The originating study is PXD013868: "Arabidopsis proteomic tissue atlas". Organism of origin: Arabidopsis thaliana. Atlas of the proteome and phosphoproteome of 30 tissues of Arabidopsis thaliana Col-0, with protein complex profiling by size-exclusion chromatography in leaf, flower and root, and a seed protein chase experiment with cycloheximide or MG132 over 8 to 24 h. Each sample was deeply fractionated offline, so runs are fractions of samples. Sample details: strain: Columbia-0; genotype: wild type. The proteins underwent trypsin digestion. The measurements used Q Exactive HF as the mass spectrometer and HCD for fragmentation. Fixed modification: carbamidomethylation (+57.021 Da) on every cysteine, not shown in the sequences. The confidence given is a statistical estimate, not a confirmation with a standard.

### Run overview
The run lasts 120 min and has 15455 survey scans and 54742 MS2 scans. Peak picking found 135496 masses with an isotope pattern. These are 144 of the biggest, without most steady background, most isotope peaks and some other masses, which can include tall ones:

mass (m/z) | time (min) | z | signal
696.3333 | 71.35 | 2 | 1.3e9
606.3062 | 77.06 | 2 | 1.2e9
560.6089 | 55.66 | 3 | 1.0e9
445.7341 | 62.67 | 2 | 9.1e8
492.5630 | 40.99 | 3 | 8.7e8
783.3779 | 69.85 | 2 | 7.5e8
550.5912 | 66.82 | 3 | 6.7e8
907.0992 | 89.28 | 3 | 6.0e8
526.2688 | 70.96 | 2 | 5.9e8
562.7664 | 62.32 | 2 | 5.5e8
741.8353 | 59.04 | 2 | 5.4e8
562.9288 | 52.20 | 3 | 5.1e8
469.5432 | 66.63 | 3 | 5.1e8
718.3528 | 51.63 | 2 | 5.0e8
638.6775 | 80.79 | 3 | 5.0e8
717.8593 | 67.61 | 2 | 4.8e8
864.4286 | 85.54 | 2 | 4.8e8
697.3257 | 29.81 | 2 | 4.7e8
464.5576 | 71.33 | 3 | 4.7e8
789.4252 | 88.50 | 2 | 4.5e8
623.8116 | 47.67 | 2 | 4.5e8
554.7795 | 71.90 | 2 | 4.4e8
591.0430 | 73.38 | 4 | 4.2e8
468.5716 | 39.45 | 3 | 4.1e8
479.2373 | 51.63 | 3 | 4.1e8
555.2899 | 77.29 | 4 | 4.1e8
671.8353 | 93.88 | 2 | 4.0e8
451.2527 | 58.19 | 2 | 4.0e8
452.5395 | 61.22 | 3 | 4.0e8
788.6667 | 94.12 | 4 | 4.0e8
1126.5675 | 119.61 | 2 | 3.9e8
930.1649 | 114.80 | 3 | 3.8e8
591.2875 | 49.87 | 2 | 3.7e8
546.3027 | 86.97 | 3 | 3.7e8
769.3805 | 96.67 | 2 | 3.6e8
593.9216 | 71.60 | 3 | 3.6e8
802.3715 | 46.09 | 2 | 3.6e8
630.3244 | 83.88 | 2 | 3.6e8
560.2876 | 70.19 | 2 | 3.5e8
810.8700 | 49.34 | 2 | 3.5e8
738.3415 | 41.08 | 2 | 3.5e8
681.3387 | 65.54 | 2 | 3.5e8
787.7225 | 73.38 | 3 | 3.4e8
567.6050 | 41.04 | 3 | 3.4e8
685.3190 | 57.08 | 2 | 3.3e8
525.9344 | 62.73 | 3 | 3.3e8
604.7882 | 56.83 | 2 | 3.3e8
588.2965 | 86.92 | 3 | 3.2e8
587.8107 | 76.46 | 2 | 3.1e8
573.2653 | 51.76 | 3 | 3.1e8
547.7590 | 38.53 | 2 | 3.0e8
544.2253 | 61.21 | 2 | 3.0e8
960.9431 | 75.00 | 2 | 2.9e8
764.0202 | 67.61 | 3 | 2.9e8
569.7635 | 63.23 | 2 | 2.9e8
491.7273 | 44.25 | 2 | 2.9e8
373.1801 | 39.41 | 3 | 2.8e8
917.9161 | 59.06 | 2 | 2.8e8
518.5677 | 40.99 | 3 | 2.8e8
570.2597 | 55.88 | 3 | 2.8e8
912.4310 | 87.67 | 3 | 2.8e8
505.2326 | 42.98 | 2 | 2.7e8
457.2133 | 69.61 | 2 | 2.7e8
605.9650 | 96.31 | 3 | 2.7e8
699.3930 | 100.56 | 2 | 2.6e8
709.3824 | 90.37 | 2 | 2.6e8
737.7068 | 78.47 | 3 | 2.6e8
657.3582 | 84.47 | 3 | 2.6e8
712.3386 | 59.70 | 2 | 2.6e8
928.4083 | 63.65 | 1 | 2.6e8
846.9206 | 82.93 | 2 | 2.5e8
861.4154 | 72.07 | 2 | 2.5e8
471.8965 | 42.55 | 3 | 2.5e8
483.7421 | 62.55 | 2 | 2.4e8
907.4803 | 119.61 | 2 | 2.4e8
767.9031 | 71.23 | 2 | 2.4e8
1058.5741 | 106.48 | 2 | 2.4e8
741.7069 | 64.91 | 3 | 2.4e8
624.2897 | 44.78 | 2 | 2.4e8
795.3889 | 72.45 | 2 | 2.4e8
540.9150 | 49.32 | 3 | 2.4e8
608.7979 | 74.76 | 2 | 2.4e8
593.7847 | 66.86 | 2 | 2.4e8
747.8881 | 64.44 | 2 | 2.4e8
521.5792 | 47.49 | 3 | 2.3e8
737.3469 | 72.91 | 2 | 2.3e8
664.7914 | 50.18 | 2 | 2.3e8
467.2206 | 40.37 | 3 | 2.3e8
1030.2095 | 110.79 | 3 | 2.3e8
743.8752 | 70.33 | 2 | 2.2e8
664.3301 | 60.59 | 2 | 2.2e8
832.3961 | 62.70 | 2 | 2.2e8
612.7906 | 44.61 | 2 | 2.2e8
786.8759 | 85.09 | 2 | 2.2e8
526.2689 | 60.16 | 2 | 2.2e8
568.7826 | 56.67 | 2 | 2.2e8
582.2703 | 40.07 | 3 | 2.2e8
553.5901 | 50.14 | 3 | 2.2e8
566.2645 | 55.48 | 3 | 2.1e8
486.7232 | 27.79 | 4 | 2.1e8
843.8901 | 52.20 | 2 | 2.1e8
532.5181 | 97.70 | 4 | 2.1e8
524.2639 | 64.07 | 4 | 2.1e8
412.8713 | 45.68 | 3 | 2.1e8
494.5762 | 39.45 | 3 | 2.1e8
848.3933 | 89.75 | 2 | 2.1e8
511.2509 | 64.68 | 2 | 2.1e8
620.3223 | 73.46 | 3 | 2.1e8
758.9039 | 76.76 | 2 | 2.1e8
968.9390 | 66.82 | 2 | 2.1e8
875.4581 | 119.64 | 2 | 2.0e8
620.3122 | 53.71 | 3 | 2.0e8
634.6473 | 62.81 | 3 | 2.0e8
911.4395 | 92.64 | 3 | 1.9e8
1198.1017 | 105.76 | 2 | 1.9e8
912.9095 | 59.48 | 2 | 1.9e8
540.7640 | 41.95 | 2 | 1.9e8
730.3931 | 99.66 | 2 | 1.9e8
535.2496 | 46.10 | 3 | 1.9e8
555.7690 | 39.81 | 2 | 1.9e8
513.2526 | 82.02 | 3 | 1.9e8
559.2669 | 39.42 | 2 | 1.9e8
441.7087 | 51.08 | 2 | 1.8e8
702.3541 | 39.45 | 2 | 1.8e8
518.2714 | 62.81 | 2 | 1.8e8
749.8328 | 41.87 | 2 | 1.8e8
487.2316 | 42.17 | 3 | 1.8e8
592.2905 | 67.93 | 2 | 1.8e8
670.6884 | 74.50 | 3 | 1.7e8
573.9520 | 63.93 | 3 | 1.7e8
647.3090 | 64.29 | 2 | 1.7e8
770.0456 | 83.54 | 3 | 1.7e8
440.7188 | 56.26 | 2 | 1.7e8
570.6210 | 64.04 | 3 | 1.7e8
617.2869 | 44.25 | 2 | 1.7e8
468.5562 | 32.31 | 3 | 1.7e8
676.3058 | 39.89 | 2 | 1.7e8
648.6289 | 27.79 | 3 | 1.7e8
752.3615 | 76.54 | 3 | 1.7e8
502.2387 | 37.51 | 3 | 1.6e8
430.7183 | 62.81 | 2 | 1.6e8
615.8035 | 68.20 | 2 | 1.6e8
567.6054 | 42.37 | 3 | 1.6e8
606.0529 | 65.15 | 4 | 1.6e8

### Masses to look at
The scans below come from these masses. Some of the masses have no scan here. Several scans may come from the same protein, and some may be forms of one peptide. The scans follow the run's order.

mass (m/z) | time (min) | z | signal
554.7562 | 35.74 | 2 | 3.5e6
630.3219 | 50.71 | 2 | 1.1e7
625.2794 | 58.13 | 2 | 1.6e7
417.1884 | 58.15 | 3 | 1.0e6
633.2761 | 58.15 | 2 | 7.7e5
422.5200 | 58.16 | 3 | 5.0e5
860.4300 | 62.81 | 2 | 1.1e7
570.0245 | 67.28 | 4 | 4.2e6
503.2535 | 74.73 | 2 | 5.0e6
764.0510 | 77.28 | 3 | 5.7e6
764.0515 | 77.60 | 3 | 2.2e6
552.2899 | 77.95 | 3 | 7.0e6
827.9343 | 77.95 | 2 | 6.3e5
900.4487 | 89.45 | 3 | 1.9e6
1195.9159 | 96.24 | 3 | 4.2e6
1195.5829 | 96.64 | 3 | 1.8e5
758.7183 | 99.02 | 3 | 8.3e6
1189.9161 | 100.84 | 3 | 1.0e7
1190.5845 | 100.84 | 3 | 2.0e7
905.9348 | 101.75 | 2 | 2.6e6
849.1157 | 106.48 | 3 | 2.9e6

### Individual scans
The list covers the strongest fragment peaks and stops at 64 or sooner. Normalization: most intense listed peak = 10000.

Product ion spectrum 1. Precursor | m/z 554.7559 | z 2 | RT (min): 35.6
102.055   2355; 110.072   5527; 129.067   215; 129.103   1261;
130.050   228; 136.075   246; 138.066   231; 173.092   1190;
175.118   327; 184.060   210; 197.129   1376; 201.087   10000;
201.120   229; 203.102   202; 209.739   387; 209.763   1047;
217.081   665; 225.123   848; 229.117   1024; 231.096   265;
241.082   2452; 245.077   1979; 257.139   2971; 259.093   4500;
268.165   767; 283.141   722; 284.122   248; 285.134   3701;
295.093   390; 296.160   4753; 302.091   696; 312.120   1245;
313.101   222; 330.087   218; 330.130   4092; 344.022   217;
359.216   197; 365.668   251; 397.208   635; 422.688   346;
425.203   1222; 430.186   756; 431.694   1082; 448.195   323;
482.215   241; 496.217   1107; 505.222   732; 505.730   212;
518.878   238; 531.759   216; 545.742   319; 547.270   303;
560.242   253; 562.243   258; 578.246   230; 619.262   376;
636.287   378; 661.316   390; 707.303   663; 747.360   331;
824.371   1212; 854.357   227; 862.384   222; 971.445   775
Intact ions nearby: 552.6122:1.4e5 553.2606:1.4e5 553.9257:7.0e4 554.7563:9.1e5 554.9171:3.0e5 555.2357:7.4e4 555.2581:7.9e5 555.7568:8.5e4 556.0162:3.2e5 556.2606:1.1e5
Assignment: HFYNGKDEV [99%]
Protein: Probable 3-hydroxyisobutyrate dehydrogenase, mitochondrial (At4g20930, Q9SUC0)
Peak annotations: 102.055 immonium E | 110.072 immonium H | 136.075 immonium Y | 229.117 y2-H2O | 257.139 a2 | 285.134 b2 | 365.668 b6-NH3++ | 422.688 b7-H2O++ | 430.186 b3-H2O | 431.694 b7++ | 448.195 b3 | 496.217 b8++ | 545.742 p-H2O++ | 547.270 y5 | 562.243 b4 | 619.262 b5 | 661.316 y6 | 747.360 b6 | 824.371 y7 | 862.384 b7 | 971.445 y8

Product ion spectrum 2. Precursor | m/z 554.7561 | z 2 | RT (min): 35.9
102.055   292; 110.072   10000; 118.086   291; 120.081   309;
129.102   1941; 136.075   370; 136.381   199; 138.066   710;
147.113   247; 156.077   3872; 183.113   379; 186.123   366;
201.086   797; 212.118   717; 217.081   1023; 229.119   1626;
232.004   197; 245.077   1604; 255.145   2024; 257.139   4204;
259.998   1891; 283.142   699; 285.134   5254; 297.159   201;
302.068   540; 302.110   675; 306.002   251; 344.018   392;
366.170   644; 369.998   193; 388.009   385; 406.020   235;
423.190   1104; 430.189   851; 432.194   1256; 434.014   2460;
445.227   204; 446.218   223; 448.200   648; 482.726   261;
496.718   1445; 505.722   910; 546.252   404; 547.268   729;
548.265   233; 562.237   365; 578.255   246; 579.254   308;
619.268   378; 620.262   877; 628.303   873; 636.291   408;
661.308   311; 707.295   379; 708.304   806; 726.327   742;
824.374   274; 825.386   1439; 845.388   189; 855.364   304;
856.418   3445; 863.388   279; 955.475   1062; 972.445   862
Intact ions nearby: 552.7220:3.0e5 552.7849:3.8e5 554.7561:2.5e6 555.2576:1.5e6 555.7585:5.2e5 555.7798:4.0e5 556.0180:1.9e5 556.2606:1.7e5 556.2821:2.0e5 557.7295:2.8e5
The same precursor as scan 1 and at about the same time. Shared peaks include that scan's b2, b3, b4, b5, y5, y6 and y7.
Assignment: HFYNGKDEV [99%]
Protein: Probable 3-hydroxyisobutyrate dehydrogenase, mitochondrial (At4g20930, Q9SUC0)
Peak annotations: 102.055 immonium E | 110.072 immonium H | 118.086 y1 | 120.081 immonium F | 136.075 immonium Y | 186.123 int(GK) | 217.081 int(DE-CO) | 229.119 y2-H2O | 245.077 int(DE) | 257.139 a2 | 285.134 b2 | 423.190 b7-NH3++ | 430.189 b3-H2O | 448.200 b3 | 546.252 p-NH3++ | 547.268 y5 | 562.237 b4 | 619.268 b5 | 661.308 y6 | 824.374 y7

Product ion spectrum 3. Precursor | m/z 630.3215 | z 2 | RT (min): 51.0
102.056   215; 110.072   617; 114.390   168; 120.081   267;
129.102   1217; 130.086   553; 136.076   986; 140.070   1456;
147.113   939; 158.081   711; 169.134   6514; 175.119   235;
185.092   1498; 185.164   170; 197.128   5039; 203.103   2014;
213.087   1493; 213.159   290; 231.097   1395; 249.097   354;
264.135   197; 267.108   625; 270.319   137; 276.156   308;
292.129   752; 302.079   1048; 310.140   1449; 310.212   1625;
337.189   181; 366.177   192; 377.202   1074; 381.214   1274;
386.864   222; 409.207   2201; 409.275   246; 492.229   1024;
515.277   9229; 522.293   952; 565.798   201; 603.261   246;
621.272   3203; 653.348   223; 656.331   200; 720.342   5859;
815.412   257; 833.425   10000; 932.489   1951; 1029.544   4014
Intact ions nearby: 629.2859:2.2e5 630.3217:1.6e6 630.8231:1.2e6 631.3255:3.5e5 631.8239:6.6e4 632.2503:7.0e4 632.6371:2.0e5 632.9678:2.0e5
Assignment: ETPVLVEDTEK [99%]
Protein: Myosin-17 (XI-K, F4K5J1)
Peak annotations: 102.056 a1 | 129.102 y1-H2O | 130.086 y1-NH3 | 147.113 y1 | 169.134 int(PV-CO) | 185.164 int(VL-CO) | 197.128 int(PV) | 203.103 a2 | 213.087 b2-H2O | 213.159 int(VL) | 231.097 b2 | 276.156 y2 | 310.140 b3-H2O | 310.212 int(PVL) | 377.202 y3 | 409.207 b4-H2O | 492.229 y4 | 515.277 y9++ | 522.293 b5-H2O | 565.798 y10++ | 603.261 y5-H2O | 621.272 y5 | 653.348 int(PVLVED) | 720.342 y6 | 815.412 y7-H2O | 833.425 y7 | 932.489 y8 | 1029.544 y9

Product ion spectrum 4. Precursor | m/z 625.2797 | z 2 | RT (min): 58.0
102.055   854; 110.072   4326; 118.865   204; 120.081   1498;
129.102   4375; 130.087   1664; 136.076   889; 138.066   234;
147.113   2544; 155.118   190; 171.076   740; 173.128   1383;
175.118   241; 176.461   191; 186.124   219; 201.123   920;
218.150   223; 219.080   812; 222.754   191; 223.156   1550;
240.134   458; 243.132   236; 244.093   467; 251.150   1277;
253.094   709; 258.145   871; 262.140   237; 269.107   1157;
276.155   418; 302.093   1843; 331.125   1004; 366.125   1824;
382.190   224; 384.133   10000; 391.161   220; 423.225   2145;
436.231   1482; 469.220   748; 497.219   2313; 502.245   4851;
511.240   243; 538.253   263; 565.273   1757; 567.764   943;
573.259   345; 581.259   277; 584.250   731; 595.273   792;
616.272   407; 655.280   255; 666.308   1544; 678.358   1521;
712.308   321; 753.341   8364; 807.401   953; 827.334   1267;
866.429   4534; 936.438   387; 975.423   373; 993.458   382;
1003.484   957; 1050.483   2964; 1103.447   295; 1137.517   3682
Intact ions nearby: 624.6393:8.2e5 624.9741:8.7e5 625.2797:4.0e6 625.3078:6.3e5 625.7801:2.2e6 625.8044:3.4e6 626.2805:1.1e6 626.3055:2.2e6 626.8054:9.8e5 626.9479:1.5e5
Assignment: DMHISAGDFEK [99%]
Protein: Phosphatidate phosphatase PAH2 (PAH2, Q9FMN2)
Peak annotations: 102.055 immonium E | 110.072 immonium H | 120.081 immonium F | 129.102 y1-H2O | 130.087 y1-NH3 | 147.113 y1 | 219.080 a2 | 223.156 int(HI-CO) | 244.093 int(AGD) | 251.150 int(HI) | 258.145 y2-H2O | 269.107 int(MH) | 276.155 y2 | 331.125 int(SAGD) | 366.125 b3-H2O | 382.190 int(MHI) | 384.133 b3 | 391.161 int(AGDF) | 423.225 y3 | 469.220 a4 | 497.219 b4 | 502.245 y9++ | 538.253 y4 | 567.764 y10++ | 584.250 b5 | 595.273 y5 | 616.272 p-H2O++ | 655.280 b6 | 666.308 y6 | 712.308 b7 | 753.341 y7 | 827.334 b8 | 866.429 y8 | 1003.484 y9 | 1103.447 b10
Likely interfering peptide: ISGGEELEGGFR (2+), giving 175.118 y1 | 201.123 b2 | 436.231 y4 | 565.273 y5 | 678.358 y6 | 807.401 y7 | 936.438 y8 | 993.458 y9 | 1050.483 y10 | 1137.517 y11

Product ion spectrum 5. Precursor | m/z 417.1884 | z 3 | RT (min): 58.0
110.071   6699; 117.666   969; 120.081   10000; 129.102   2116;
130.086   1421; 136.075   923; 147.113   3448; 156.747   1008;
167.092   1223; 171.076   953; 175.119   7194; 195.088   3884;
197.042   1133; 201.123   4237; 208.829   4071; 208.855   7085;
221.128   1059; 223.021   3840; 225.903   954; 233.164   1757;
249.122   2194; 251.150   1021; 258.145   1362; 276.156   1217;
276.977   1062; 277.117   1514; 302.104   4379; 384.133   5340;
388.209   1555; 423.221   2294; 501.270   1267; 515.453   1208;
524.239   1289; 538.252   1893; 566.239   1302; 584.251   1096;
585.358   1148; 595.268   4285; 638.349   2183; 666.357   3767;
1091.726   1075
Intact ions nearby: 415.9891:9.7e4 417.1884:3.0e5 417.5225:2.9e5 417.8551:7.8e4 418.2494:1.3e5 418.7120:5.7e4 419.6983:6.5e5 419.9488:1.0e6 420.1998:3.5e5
The same neutral mass as scan 4, in a different charge state and at about the same time. Shared peaks include scan 4's b3, b5, y1, y2, y3, y4 and y5.
Assignment: DMHISAGDFEK [99%]
Protein: Phosphatidate phosphatase PAH2 (PAH2, Q9FMN2)
Peak annotations: 110.071 immonium H | 120.081 immonium F | 129.102 y1-H2O | 130.086 y1-NH3 | 147.113 y1 | 258.145 y2-H2O | 276.156 y2 | 384.133 b3 | 423.221 y3 | 538.252 y4 | 566.239 b5-H2O | 584.251 b5 | 595.268 y5

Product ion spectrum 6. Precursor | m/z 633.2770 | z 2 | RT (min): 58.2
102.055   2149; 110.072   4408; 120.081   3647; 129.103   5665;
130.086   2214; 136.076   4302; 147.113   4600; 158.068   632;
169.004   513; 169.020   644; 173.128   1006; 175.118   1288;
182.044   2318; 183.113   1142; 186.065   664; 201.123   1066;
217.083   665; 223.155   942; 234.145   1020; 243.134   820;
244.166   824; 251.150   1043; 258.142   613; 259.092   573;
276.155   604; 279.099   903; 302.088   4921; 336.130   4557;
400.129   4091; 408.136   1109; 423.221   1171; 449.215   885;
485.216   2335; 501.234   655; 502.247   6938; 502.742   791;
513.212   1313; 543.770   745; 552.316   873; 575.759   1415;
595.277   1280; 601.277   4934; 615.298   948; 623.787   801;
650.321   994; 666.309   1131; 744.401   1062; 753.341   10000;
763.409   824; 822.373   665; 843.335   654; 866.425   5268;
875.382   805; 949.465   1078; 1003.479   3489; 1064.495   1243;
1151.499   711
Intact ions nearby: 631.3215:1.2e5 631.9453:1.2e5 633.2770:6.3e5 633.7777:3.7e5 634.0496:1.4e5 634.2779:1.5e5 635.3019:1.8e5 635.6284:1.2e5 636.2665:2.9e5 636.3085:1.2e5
Against scan 4, the neutral mass is about 15.99 Da heavier. Recurring here: scan 4's y2, y3, y5, y6, y7, y8, y9 and y9++. Shifted by that mass, divided by the ion's charge: scan 4's b3 to 400.129, b4 to 513.212, b8 to 843.335, y10++ to 575.759.
Assignment: DM(+15.99)HISAGDFEK [99%]
Protein: Phosphatidate phosphatase PAH2 (PAH2, Q9FMN2)
Peak annotations: 102.055 immonium E | 110.072 immonium H | 120.081 immonium F | 129.103 y1-H2O | 130.086 y1-NH3 | 147.113 y1 | 173.128 int(IS-CO) | 183.113 int(IS-H2O) | 201.123 int(IS) | 223.155 int(HI-CO) | 251.150 int(HI) | 258.142 y2-H2O | 276.155 y2 | 336.130 b3-CH4SO | 400.129 b3 | 423.221 y3 | 449.215 b4-CH4SO | 485.216 a4 | 502.247 y9++ | 513.212 b4 | 575.759 y10++ | 595.277 y5 | 601.277 p-CH4SO++ | 666.309 y6 | 753.341 y7 | 843.335 b8 | 866.425 y8 | 1003.479 y9

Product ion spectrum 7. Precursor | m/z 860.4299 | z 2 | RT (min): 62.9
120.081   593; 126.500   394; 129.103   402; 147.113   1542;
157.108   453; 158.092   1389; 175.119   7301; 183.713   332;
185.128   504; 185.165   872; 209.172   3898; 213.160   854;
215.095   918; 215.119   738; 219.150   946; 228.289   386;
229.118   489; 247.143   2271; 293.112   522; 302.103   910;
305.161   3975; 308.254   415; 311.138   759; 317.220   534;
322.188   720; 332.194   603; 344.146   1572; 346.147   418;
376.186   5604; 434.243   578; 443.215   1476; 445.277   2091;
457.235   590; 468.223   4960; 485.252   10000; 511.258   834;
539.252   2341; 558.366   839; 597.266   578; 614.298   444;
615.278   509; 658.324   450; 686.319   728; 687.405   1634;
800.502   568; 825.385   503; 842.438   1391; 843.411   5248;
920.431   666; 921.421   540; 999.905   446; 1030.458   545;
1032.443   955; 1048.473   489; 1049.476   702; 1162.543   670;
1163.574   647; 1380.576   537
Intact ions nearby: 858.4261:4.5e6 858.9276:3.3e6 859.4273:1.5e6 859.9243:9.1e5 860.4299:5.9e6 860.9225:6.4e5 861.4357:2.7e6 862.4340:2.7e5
Assignment: no reliable match

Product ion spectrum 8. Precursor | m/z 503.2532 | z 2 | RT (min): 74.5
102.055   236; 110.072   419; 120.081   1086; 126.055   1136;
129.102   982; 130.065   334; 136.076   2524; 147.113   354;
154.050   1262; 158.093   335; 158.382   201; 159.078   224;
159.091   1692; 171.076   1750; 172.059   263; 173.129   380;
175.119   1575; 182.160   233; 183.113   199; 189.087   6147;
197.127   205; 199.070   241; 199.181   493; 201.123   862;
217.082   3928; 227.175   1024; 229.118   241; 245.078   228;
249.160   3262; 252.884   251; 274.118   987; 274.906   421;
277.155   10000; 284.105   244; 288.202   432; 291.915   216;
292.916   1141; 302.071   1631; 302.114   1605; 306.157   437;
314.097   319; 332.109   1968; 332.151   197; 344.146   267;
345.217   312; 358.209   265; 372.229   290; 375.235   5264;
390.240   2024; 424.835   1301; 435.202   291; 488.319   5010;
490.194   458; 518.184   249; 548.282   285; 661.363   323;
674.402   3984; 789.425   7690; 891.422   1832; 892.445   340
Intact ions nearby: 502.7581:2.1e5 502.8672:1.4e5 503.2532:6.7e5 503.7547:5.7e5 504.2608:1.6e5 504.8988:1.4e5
Assignment: SEDWISLR [99%]
Protein: E3 SUMO-protein ligase SIZ1 (SIZ1, Q680Q4)
Peak annotations: 102.055 immonium E | 158.093 y1-NH3 | 159.091 immonium W | 173.129 int(IS-CO) | 175.119 y1 | 183.113 int(IS-H2O) | 189.087 a2 | 199.070 b2-H2O | 201.123 int(IS) | 217.082 b2 | 245.078 int(ED) | 274.118 int(DW-CO) | 288.202 y2 | 302.114 int(DW) | 314.097 b3-H2O | 332.109 b3 | 358.209 y3-NH3 | 375.235 y3 | 488.319 y4 | 490.194 a4 | 518.184 b4 | 674.402 y5 | 789.425 y6

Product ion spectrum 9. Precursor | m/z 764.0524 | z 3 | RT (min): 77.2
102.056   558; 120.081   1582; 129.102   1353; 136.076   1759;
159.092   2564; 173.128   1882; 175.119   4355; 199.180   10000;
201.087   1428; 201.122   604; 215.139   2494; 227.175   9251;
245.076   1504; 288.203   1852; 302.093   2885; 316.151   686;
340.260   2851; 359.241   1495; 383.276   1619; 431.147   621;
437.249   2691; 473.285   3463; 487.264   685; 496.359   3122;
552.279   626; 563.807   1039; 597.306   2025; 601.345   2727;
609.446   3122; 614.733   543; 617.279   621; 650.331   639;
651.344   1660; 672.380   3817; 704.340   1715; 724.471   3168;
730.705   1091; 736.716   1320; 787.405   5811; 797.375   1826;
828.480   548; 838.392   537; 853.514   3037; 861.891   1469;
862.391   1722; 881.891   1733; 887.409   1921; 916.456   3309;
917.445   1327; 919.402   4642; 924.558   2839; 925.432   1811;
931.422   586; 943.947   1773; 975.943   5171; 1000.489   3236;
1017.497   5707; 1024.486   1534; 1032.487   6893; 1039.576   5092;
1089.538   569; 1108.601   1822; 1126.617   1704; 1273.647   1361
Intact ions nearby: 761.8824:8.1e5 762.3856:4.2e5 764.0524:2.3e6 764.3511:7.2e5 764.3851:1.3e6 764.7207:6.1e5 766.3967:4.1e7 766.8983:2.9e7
Assignment: IIILDEADSM(+15.99)TEDAQNALRR [90%]
Protein: Replication factor C subunit 4 (RFC4, Q93ZX1)
Peak annotations: 102.056 immonium E | 175.119 y1 | 199.180 a2 | 227.175 b2 | 340.260 b3 | 704.340 y12++ | 797.375 y14++ | 828.480 y7 | 861.891 y15++ | 862.391 y15++ M+1 | 887.409 y16-CH4SO++ | 919.402 y16++ | 943.947 y17-CH4SO++ | 975.943 y17++ | 1000.489 y18-CH4SO++ | 1032.487 y18++

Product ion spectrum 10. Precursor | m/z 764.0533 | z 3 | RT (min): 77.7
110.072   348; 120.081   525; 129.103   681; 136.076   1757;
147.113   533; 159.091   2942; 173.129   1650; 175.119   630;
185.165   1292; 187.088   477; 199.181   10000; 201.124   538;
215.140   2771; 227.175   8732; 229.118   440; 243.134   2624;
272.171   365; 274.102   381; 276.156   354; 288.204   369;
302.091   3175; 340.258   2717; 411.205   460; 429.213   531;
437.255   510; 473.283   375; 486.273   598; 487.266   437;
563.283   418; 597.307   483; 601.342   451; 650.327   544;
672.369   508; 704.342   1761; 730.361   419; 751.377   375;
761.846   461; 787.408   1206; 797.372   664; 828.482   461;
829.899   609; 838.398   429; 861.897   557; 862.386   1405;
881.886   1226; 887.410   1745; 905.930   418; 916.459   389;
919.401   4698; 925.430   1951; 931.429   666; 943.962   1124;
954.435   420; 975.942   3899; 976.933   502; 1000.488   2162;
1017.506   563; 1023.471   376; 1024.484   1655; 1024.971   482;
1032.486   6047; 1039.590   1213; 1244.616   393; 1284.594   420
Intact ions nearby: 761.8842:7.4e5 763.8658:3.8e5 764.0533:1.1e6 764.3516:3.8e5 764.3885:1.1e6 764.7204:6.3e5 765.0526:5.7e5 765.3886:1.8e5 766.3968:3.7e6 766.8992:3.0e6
The same precursor as scan 9. Recurring here: scan 9's y1, y7, y12++, y14++, y15++, y16++, y17++ and y18++.
Assignment: IIILDEADSM(+15.99)TEDAQNALRR [90%]
Protein: Replication factor C subunit 4 (RFC4, Q93ZX1)
Peak annotations: 175.119 y1 | 199.181 a2 | 201.124 int(LD-CO) | 227.175 b2 | 229.118 int(LD) | 274.102 int(ADS) | 340.258 b3 | 704.342 y12++ | 761.846 y13++ | 797.372 y14++ | 828.482 y7 | 861.897 y15++ | 919.401 y16++ | 975.942 y17++ | 1000.488 y18-CH4SO++ | 1023.471 y18-H2O++ | 1032.486 y18++

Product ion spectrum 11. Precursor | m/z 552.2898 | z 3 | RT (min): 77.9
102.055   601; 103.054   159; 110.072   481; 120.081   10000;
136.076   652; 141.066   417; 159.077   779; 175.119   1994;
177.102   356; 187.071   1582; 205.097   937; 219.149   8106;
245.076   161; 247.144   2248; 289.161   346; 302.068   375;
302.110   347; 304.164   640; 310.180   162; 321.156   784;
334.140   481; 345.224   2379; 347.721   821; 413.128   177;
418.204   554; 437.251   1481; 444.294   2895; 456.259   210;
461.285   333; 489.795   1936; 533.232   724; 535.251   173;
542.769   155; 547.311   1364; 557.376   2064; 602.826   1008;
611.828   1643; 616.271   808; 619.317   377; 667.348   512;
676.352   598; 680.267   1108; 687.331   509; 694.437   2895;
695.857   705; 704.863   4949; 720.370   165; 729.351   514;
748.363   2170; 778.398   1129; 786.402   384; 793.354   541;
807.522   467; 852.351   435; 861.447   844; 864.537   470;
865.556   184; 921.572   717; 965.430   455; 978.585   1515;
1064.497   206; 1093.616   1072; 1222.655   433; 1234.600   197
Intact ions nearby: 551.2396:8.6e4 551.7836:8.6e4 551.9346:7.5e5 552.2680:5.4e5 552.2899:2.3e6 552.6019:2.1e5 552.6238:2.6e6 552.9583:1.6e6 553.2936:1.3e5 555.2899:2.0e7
Assignment: VFGEEDGGGIHIVGIR [99%]
Protein: Zinc transporter 4, chloroplastic (ZIP4, O04089)
Peak annotations: 102.055 immonium E | 110.072 immonium H | 120.081 immonium F | 159.077 int(GE-CO) | 175.119 y1 | 177.102 int(FG-CO) | 187.071 int(GE) | 205.097 int(FG) | 219.149 a2 | 245.076 int(ED) | 247.144 b2 | 304.164 b3 | 334.140 int(FGE) | 345.224 y3 | 347.721 y6++ | 444.294 y4 | 461.285 y9++ | 489.795 y10++ | 547.311 y11++ | 557.376 y5 | 602.826 y12-H2O++ | 611.828 y12++ | 667.348 y13-H2O++ | 676.352 y13++ | 694.437 y6 | 695.857 y14-H2O++ | 704.863 y14++ | 778.398 y15++ | 807.522 y7 | 864.537 y8 | 921.572 y9 | 978.585 y10 | 1093.616 y11 | 1222.655 y12

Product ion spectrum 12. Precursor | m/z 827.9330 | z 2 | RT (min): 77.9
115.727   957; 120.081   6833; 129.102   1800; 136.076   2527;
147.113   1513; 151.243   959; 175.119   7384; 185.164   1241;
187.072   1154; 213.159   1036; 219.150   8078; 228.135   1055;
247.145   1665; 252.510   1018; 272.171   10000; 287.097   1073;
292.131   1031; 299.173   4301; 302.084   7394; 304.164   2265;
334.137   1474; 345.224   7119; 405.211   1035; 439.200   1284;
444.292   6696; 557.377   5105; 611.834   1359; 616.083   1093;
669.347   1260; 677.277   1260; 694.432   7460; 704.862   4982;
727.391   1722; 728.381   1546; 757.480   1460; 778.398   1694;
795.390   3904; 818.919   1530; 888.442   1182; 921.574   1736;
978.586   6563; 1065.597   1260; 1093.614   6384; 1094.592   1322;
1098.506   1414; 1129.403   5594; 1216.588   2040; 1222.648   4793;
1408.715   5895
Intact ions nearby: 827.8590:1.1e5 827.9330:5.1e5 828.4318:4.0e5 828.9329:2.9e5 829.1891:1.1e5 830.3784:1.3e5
Same neutral mass as scan 11, in a different charge state and at about the same time. Recurring here: scan 11's y6, y9, y10, y11, y12, y12++, y14++ and y15++.
Assignment: VFGEEDGGGIHIVGIR [99%]
Protein: Zinc transporter 4, chloroplastic (ZIP4, O04089)
Peak annotations: 120.081 immonium F | 175.119 y1 | 185.164 int(IV-CO) | 187.072 int(GE) | 213.159 int(IV) | 219.150 a2 | 228.135 int(GGI) | 247.145 b2 | 287.097 int(DGGG) | 304.164 b3 | 334.137 int(FGE) | 345.224 y3 | 444.292 y4 | 557.377 y5 | 611.834 y12++ | 677.277 b6 | 694.432 y6 | 704.862 y14++ | 778.398 y15++ | 818.919 p-H2O++ | 921.574 y9 | 978.586 y10 | 1093.614 y11 | 1222.648 y12 | 1408.715 y14

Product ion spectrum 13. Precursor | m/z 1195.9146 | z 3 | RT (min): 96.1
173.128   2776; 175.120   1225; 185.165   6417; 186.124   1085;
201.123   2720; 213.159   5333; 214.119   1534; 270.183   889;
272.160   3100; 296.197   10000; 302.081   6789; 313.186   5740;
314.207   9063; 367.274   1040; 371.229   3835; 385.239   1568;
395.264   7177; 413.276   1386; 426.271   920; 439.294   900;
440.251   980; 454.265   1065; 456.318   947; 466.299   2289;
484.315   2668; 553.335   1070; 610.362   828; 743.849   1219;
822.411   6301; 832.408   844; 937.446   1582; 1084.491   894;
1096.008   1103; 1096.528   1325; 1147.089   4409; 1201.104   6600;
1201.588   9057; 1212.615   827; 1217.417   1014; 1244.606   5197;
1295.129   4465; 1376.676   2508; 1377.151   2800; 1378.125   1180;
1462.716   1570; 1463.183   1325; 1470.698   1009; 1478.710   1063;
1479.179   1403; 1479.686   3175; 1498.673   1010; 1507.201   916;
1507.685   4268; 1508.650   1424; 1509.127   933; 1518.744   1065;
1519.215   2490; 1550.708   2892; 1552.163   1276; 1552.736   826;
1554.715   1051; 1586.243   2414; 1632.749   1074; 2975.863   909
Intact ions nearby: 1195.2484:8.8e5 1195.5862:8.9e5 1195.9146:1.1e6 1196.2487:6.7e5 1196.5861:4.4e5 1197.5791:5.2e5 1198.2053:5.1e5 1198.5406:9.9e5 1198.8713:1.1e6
Assignment: VITVASGGM(+15.99)YTSPLTTDLQFSGEKFDGVEQYAR with an M+2 precursor [99%]
Protein: NAD(P)-binding Rossmann-fold superfamily protein (At4g09750, Q9SZ91)
Peak annotations: 173.128 int(TV-CO) | 175.120 y1 | 185.165 a2 | 201.123 int(TV) | 213.159 b2 | 272.160 int(TVA) | 296.197 b3-H2O | 314.207 b3 | 395.264 b4-H2O | 413.276 b4 | 456.318 a5 | 466.299 b5-H2O | 484.315 b5 | 553.335 b6-H2O | 610.362 b7-H2O | 822.411 y7 | 832.408 b9 | 937.446 y8 | 1084.491 y9 | 1096.008 y19++ | 1096.528 b11 | 1201.104 y21++ | 1212.615 y10 | 1244.606 y22++ | 1295.129 y23++ | 1376.676 y24++ | 1478.710 y26++ | 1498.673 y27-NH3++ | 1507.201 y27++ | 1550.708 y28++ | 1586.243 y29++ | 1632.749 y14

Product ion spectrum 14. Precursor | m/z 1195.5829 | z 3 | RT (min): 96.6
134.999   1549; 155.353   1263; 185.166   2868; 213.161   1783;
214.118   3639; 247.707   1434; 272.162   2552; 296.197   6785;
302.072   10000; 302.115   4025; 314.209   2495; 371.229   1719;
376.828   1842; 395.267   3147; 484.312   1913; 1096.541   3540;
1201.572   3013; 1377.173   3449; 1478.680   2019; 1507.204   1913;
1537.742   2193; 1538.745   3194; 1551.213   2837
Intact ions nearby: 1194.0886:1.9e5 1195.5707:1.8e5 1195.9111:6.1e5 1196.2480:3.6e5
Assignment: VITVASGGM(+15.99)YTSPLTTDLQFSGEKFDGVEQYAR with an M+1 precursor [50%]
Protein: NAD(P)-binding Rossmann-fold superfamily protein (At4g09750, Q9SZ91), if the peptide is right
Peak annotations: 185.166 a2 | 213.161 b2 | 272.162 int(TVA) | 296.197 b3-H2O | 314.209 b3 | 395.267 b4-H2O | 484.312 b5 | 1096.541 b11 | 1478.680 y26++ | 1507.204 y27++

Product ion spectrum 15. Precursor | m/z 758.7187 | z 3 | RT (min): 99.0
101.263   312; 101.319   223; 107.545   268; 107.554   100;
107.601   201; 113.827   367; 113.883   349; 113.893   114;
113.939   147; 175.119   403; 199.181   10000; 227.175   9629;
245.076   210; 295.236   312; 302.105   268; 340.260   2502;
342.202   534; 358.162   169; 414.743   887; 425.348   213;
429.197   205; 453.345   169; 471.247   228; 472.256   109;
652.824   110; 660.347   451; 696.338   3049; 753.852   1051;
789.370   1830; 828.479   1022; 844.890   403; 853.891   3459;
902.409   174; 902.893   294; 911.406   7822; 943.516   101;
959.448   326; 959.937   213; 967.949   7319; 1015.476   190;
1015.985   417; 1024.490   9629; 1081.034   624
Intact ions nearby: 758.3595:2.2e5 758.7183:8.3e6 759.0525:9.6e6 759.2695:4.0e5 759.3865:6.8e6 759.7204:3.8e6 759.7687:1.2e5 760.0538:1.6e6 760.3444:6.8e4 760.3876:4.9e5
Against scan 9, the neutral mass is about 16.00 Da lighter. The peaks in common include scan 9's b2, b3, y1 and y7. Shifted by that mass, divided by the ion's charge: that scan's y12++ to 696.338, y14++ to 789.370, y15++ to 853.891, y16++ to 911.406, y17++ to 967.949.
Assignment: IIILDEADSMTEDAQNALRR [99%]
Protein: Replication factor C subunit 4 (RFC4, Q93ZX1)
Peak annotations: 175.119 y1 | 199.181 a2 | 227.175 b2 | 245.076 int(DE) | 340.260 b3 | 342.202 int(ILD) | 358.162 int(LDE) | 414.743 y7++ | 425.348 a4 | 429.197 int(LDEA) | 453.345 b4 | 471.247 int(ILDE) | 472.256 y8++ | 652.824 y11++ | 696.338 y12++ | 753.852 y13++ | 789.370 y14++ | 828.479 y7 | 844.890 y15-H2O++ | 853.891 y15++ | 902.893 y16-NH3++ | 911.406 y16++ | 967.949 y17++ | 1015.476 y18-H2O++ | 1015.985 y18-NH3++ | 1024.490 y18++ | 1081.034 y19++

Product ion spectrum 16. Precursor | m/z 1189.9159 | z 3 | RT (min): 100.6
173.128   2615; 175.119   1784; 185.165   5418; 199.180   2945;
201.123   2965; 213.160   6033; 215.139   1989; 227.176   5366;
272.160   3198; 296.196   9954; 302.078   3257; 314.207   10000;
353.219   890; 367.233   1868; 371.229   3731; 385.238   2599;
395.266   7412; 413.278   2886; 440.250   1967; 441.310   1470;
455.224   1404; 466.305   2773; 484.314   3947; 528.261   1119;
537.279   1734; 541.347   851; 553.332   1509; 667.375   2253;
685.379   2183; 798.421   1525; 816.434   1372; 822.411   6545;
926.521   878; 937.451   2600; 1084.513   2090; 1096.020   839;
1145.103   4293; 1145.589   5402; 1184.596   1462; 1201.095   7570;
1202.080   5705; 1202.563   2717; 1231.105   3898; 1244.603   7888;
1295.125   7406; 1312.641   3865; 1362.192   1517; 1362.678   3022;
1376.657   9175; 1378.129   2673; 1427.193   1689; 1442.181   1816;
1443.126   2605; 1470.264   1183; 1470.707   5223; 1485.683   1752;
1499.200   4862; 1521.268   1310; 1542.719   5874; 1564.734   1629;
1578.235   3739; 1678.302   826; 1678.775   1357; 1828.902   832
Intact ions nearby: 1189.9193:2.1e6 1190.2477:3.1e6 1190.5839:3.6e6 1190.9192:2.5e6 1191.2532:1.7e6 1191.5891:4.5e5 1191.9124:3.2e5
Assignment: VITVASGGMYTSPLTTDLQFSGEKFDGVEQYAR [99%]
Protein: NAD(P)-binding Rossmann-fold superfamily protein (At4g09750, Q9SZ91)
Peak annotations: 173.128 int(TV-CO) | 175.119 y1 | 185.165 a2 | 201.123 int(TV) | 213.160 b2 | 215.139 int(IT) | 272.160 int(TVA) | 296.196 b3-H2O | 314.207 b3 | 395.266 b4-H2O | 413.278 b4 | 466.305 b5-H2O | 484.314 b5 | 537.279 y4 | 553.332 b6-H2O | 667.375 b8-H2O | 685.379 b8 | 798.421 b9-H2O | 816.434 b9 | 822.411 y7 | 937.451 y8 | 1084.513 y9 | 1096.020 y19++ | 1201.095 y21++ | 1244.603 y22++ | 1295.125 y23++ | 1376.657 y24++ | 1442.181 y25++ | 1470.707 y26++ | 1485.683 y13 | 1499.200 y27++ | 1542.719 y28++ | 1578.235 y29++ | 1678.302 y31++

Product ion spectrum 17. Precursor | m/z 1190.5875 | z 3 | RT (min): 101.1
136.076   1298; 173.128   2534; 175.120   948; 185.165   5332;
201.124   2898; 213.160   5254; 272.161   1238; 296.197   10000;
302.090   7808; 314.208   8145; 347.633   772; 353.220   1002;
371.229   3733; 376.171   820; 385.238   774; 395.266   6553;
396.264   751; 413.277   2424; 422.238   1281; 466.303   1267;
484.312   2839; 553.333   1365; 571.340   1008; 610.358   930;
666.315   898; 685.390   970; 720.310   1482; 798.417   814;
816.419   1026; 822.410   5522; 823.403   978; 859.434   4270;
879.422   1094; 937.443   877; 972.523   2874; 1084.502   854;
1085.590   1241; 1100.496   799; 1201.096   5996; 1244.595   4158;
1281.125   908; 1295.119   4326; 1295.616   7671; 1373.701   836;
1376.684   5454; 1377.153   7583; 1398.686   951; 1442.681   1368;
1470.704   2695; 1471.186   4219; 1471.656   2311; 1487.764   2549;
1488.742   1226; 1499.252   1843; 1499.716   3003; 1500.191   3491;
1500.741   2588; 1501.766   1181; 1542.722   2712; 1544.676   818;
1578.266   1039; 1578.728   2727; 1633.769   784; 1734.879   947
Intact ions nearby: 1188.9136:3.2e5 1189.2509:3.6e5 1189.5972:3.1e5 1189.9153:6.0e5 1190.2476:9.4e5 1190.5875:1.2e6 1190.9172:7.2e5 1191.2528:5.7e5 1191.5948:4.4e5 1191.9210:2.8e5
Assignment: VITVASGGMYTSPLTTDLQFSGEKFDGVEQYAR with an M+2 precursor [98%]
Protein: NAD(P)-binding Rossmann-fold superfamily protein (At4g09750, Q9SZ91)
Peak annotations: 136.076 immonium Y | 173.128 int(TV-CO) | 175.120 y1 | 185.165 a2 | 201.124 int(TV) | 213.160 b2 | 272.161 int(TVA) | 296.197 b3-H2O | 314.208 b3 | 395.266 b4-H2O | 413.277 b4 | 466.303 b5-H2O | 484.312 b5 | 553.333 b6-H2O | 571.340 b6 | 610.358 b7-H2O | 666.315 y5 | 685.390 b8 | 798.417 b9-H2O | 816.419 b9 | 822.410 y7 | 937.443 y8 | 1084.502 y9 | 1201.096 y21++ | 1244.595 y22++ | 1295.119 y23++ | 1295.616 y23++ M+1 | 1376.684 y24++ | 1398.686 y12 | 1442.681 b28-H2O++ | 1470.704 y26++ | 1542.722 y28++ | 1578.266 y29++

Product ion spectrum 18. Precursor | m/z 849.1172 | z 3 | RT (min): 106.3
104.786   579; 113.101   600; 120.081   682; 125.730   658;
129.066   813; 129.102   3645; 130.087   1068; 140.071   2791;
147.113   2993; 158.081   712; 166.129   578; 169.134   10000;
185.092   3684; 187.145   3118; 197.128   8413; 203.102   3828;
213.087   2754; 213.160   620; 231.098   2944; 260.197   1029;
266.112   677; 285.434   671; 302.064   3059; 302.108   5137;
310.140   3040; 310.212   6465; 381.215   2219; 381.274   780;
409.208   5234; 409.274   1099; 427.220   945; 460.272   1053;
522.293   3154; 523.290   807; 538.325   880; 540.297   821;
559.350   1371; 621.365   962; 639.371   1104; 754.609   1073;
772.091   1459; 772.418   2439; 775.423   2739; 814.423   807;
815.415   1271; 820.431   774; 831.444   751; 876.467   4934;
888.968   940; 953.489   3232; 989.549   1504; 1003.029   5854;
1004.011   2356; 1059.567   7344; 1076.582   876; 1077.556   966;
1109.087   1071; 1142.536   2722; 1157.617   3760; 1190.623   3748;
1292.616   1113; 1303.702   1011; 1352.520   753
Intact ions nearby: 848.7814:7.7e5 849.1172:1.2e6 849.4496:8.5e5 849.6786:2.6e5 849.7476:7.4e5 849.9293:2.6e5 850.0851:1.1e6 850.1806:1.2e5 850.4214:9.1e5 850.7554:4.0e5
Assignment: ETPVLVEDTEKINSLTSEVEALK with an M+1 precursor [99%]
Protein: Myosin-17 (XI-K, F4K5J1)
Peak annotations: 129.102 y1-H2O | 130.087 y1-NH3 | 147.113 y1 | 169.134 int(PV-CO) | 197.128 int(PV) | 203.102 a2 | 213.087 b2-H2O | 213.160 int(VL) | 231.098 b2 | 260.197 y2 | 310.140 b3-H2O | 310.212 int(PVL) | 409.208 b4-H2O | 427.220 b4 | 460.272 y4 | 522.293 b5-H2O | 538.325 int(PVLVE) | 540.297 b5 | 559.350 y5 | 621.365 b6-H2O | 639.371 b6 | 772.418 y14-NH3++ | 775.423 y7 | 831.444 y15++ | 876.467 y8 | 888.968 y16++ | 953.489 y17++ | 989.549 y9 | 1003.029 y18++ | 1059.567 y19++ | 1076.582 y10 | 1109.087 y20++ | 1157.617 y21++ | 1190.623 y11 | 1303.702 y12

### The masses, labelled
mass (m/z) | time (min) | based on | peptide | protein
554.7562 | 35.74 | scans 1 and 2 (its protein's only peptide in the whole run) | HFYNGKDEV | At4g20930 (rests on one peptide)
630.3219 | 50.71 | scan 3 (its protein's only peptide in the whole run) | ETPVLVEDTEK | XI-K (rests on one peptide)
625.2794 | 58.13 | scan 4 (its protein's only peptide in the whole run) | DMHISAGDFEK | PAH2 (rests on one peptide)
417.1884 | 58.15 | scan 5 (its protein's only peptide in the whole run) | DMHISAGDFEK | PAH2 (rests on one peptide)
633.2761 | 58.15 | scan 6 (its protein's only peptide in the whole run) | DM(+15.99)HISAGDFEK | PAH2 (rests on one peptide)
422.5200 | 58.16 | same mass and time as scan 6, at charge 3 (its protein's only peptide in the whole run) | DM(+15.99)HISAGDFEK | PAH2 (rests on one peptide)
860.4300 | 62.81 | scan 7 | unlabelled | -
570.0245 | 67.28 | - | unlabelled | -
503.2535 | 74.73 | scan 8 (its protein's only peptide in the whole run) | SEDWISLR | SIZ1 (rests on one peptide)
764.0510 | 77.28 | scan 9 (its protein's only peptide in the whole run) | IIILDEADSM(+15.99)TEDAQNALRR | RFC4 (rests on one peptide)
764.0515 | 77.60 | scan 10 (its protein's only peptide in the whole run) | IIILDEADSM(+15.99)TEDAQNALRR | RFC4 (rests on one peptide)
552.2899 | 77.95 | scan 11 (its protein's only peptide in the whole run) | VFGEEDGGGIHIVGIR | ZIP4 (rests on one peptide)
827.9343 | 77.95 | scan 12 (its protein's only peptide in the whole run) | VFGEEDGGGIHIVGIR | ZIP4 (rests on one peptide)
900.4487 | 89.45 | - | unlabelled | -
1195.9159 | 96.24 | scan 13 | VITVASGGM(+15.99)YTSPLTTDLQFSGEKFDGVEQYAR with an M+2 precursor | NAD(P)-binding Rossmann-fold superfamily protein (Q9SZ91)
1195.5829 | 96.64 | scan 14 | VITVASGGM(+15.99)YTSPLTTDLQFSGEKFDGVEQYAR with an M+1 precursor (uncertain) | NAD(P)-binding Rossmann-fold superfamily protein (Q9SZ91), if the peptide is right
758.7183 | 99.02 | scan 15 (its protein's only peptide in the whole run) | IIILDEADSMTEDAQNALRR | RFC4 (rests on one peptide)
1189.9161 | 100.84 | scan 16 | VITVASGGMYTSPLTTDLQFSGEKFDGVEQYAR | NAD(P)-binding Rossmann-fold superfamily protein (Q9SZ91)
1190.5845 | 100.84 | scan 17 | VITVASGGMYTSPLTTDLQFSGEKFDGVEQYAR with an M+2 precursor | NAD(P)-binding Rossmann-fold superfamily protein (Q9SZ91)
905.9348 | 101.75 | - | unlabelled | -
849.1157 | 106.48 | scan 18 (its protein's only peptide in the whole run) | ETPVLVEDTEKINSLTSEVEALK with an M+1 precursor | XI-K (rests on one peptide)

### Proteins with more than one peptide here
- Scans 3 and 18: 2 peptides of Myosin-17 (XI-K, F4K5J1). These scans cover residues 964-986 of its 1531 residues.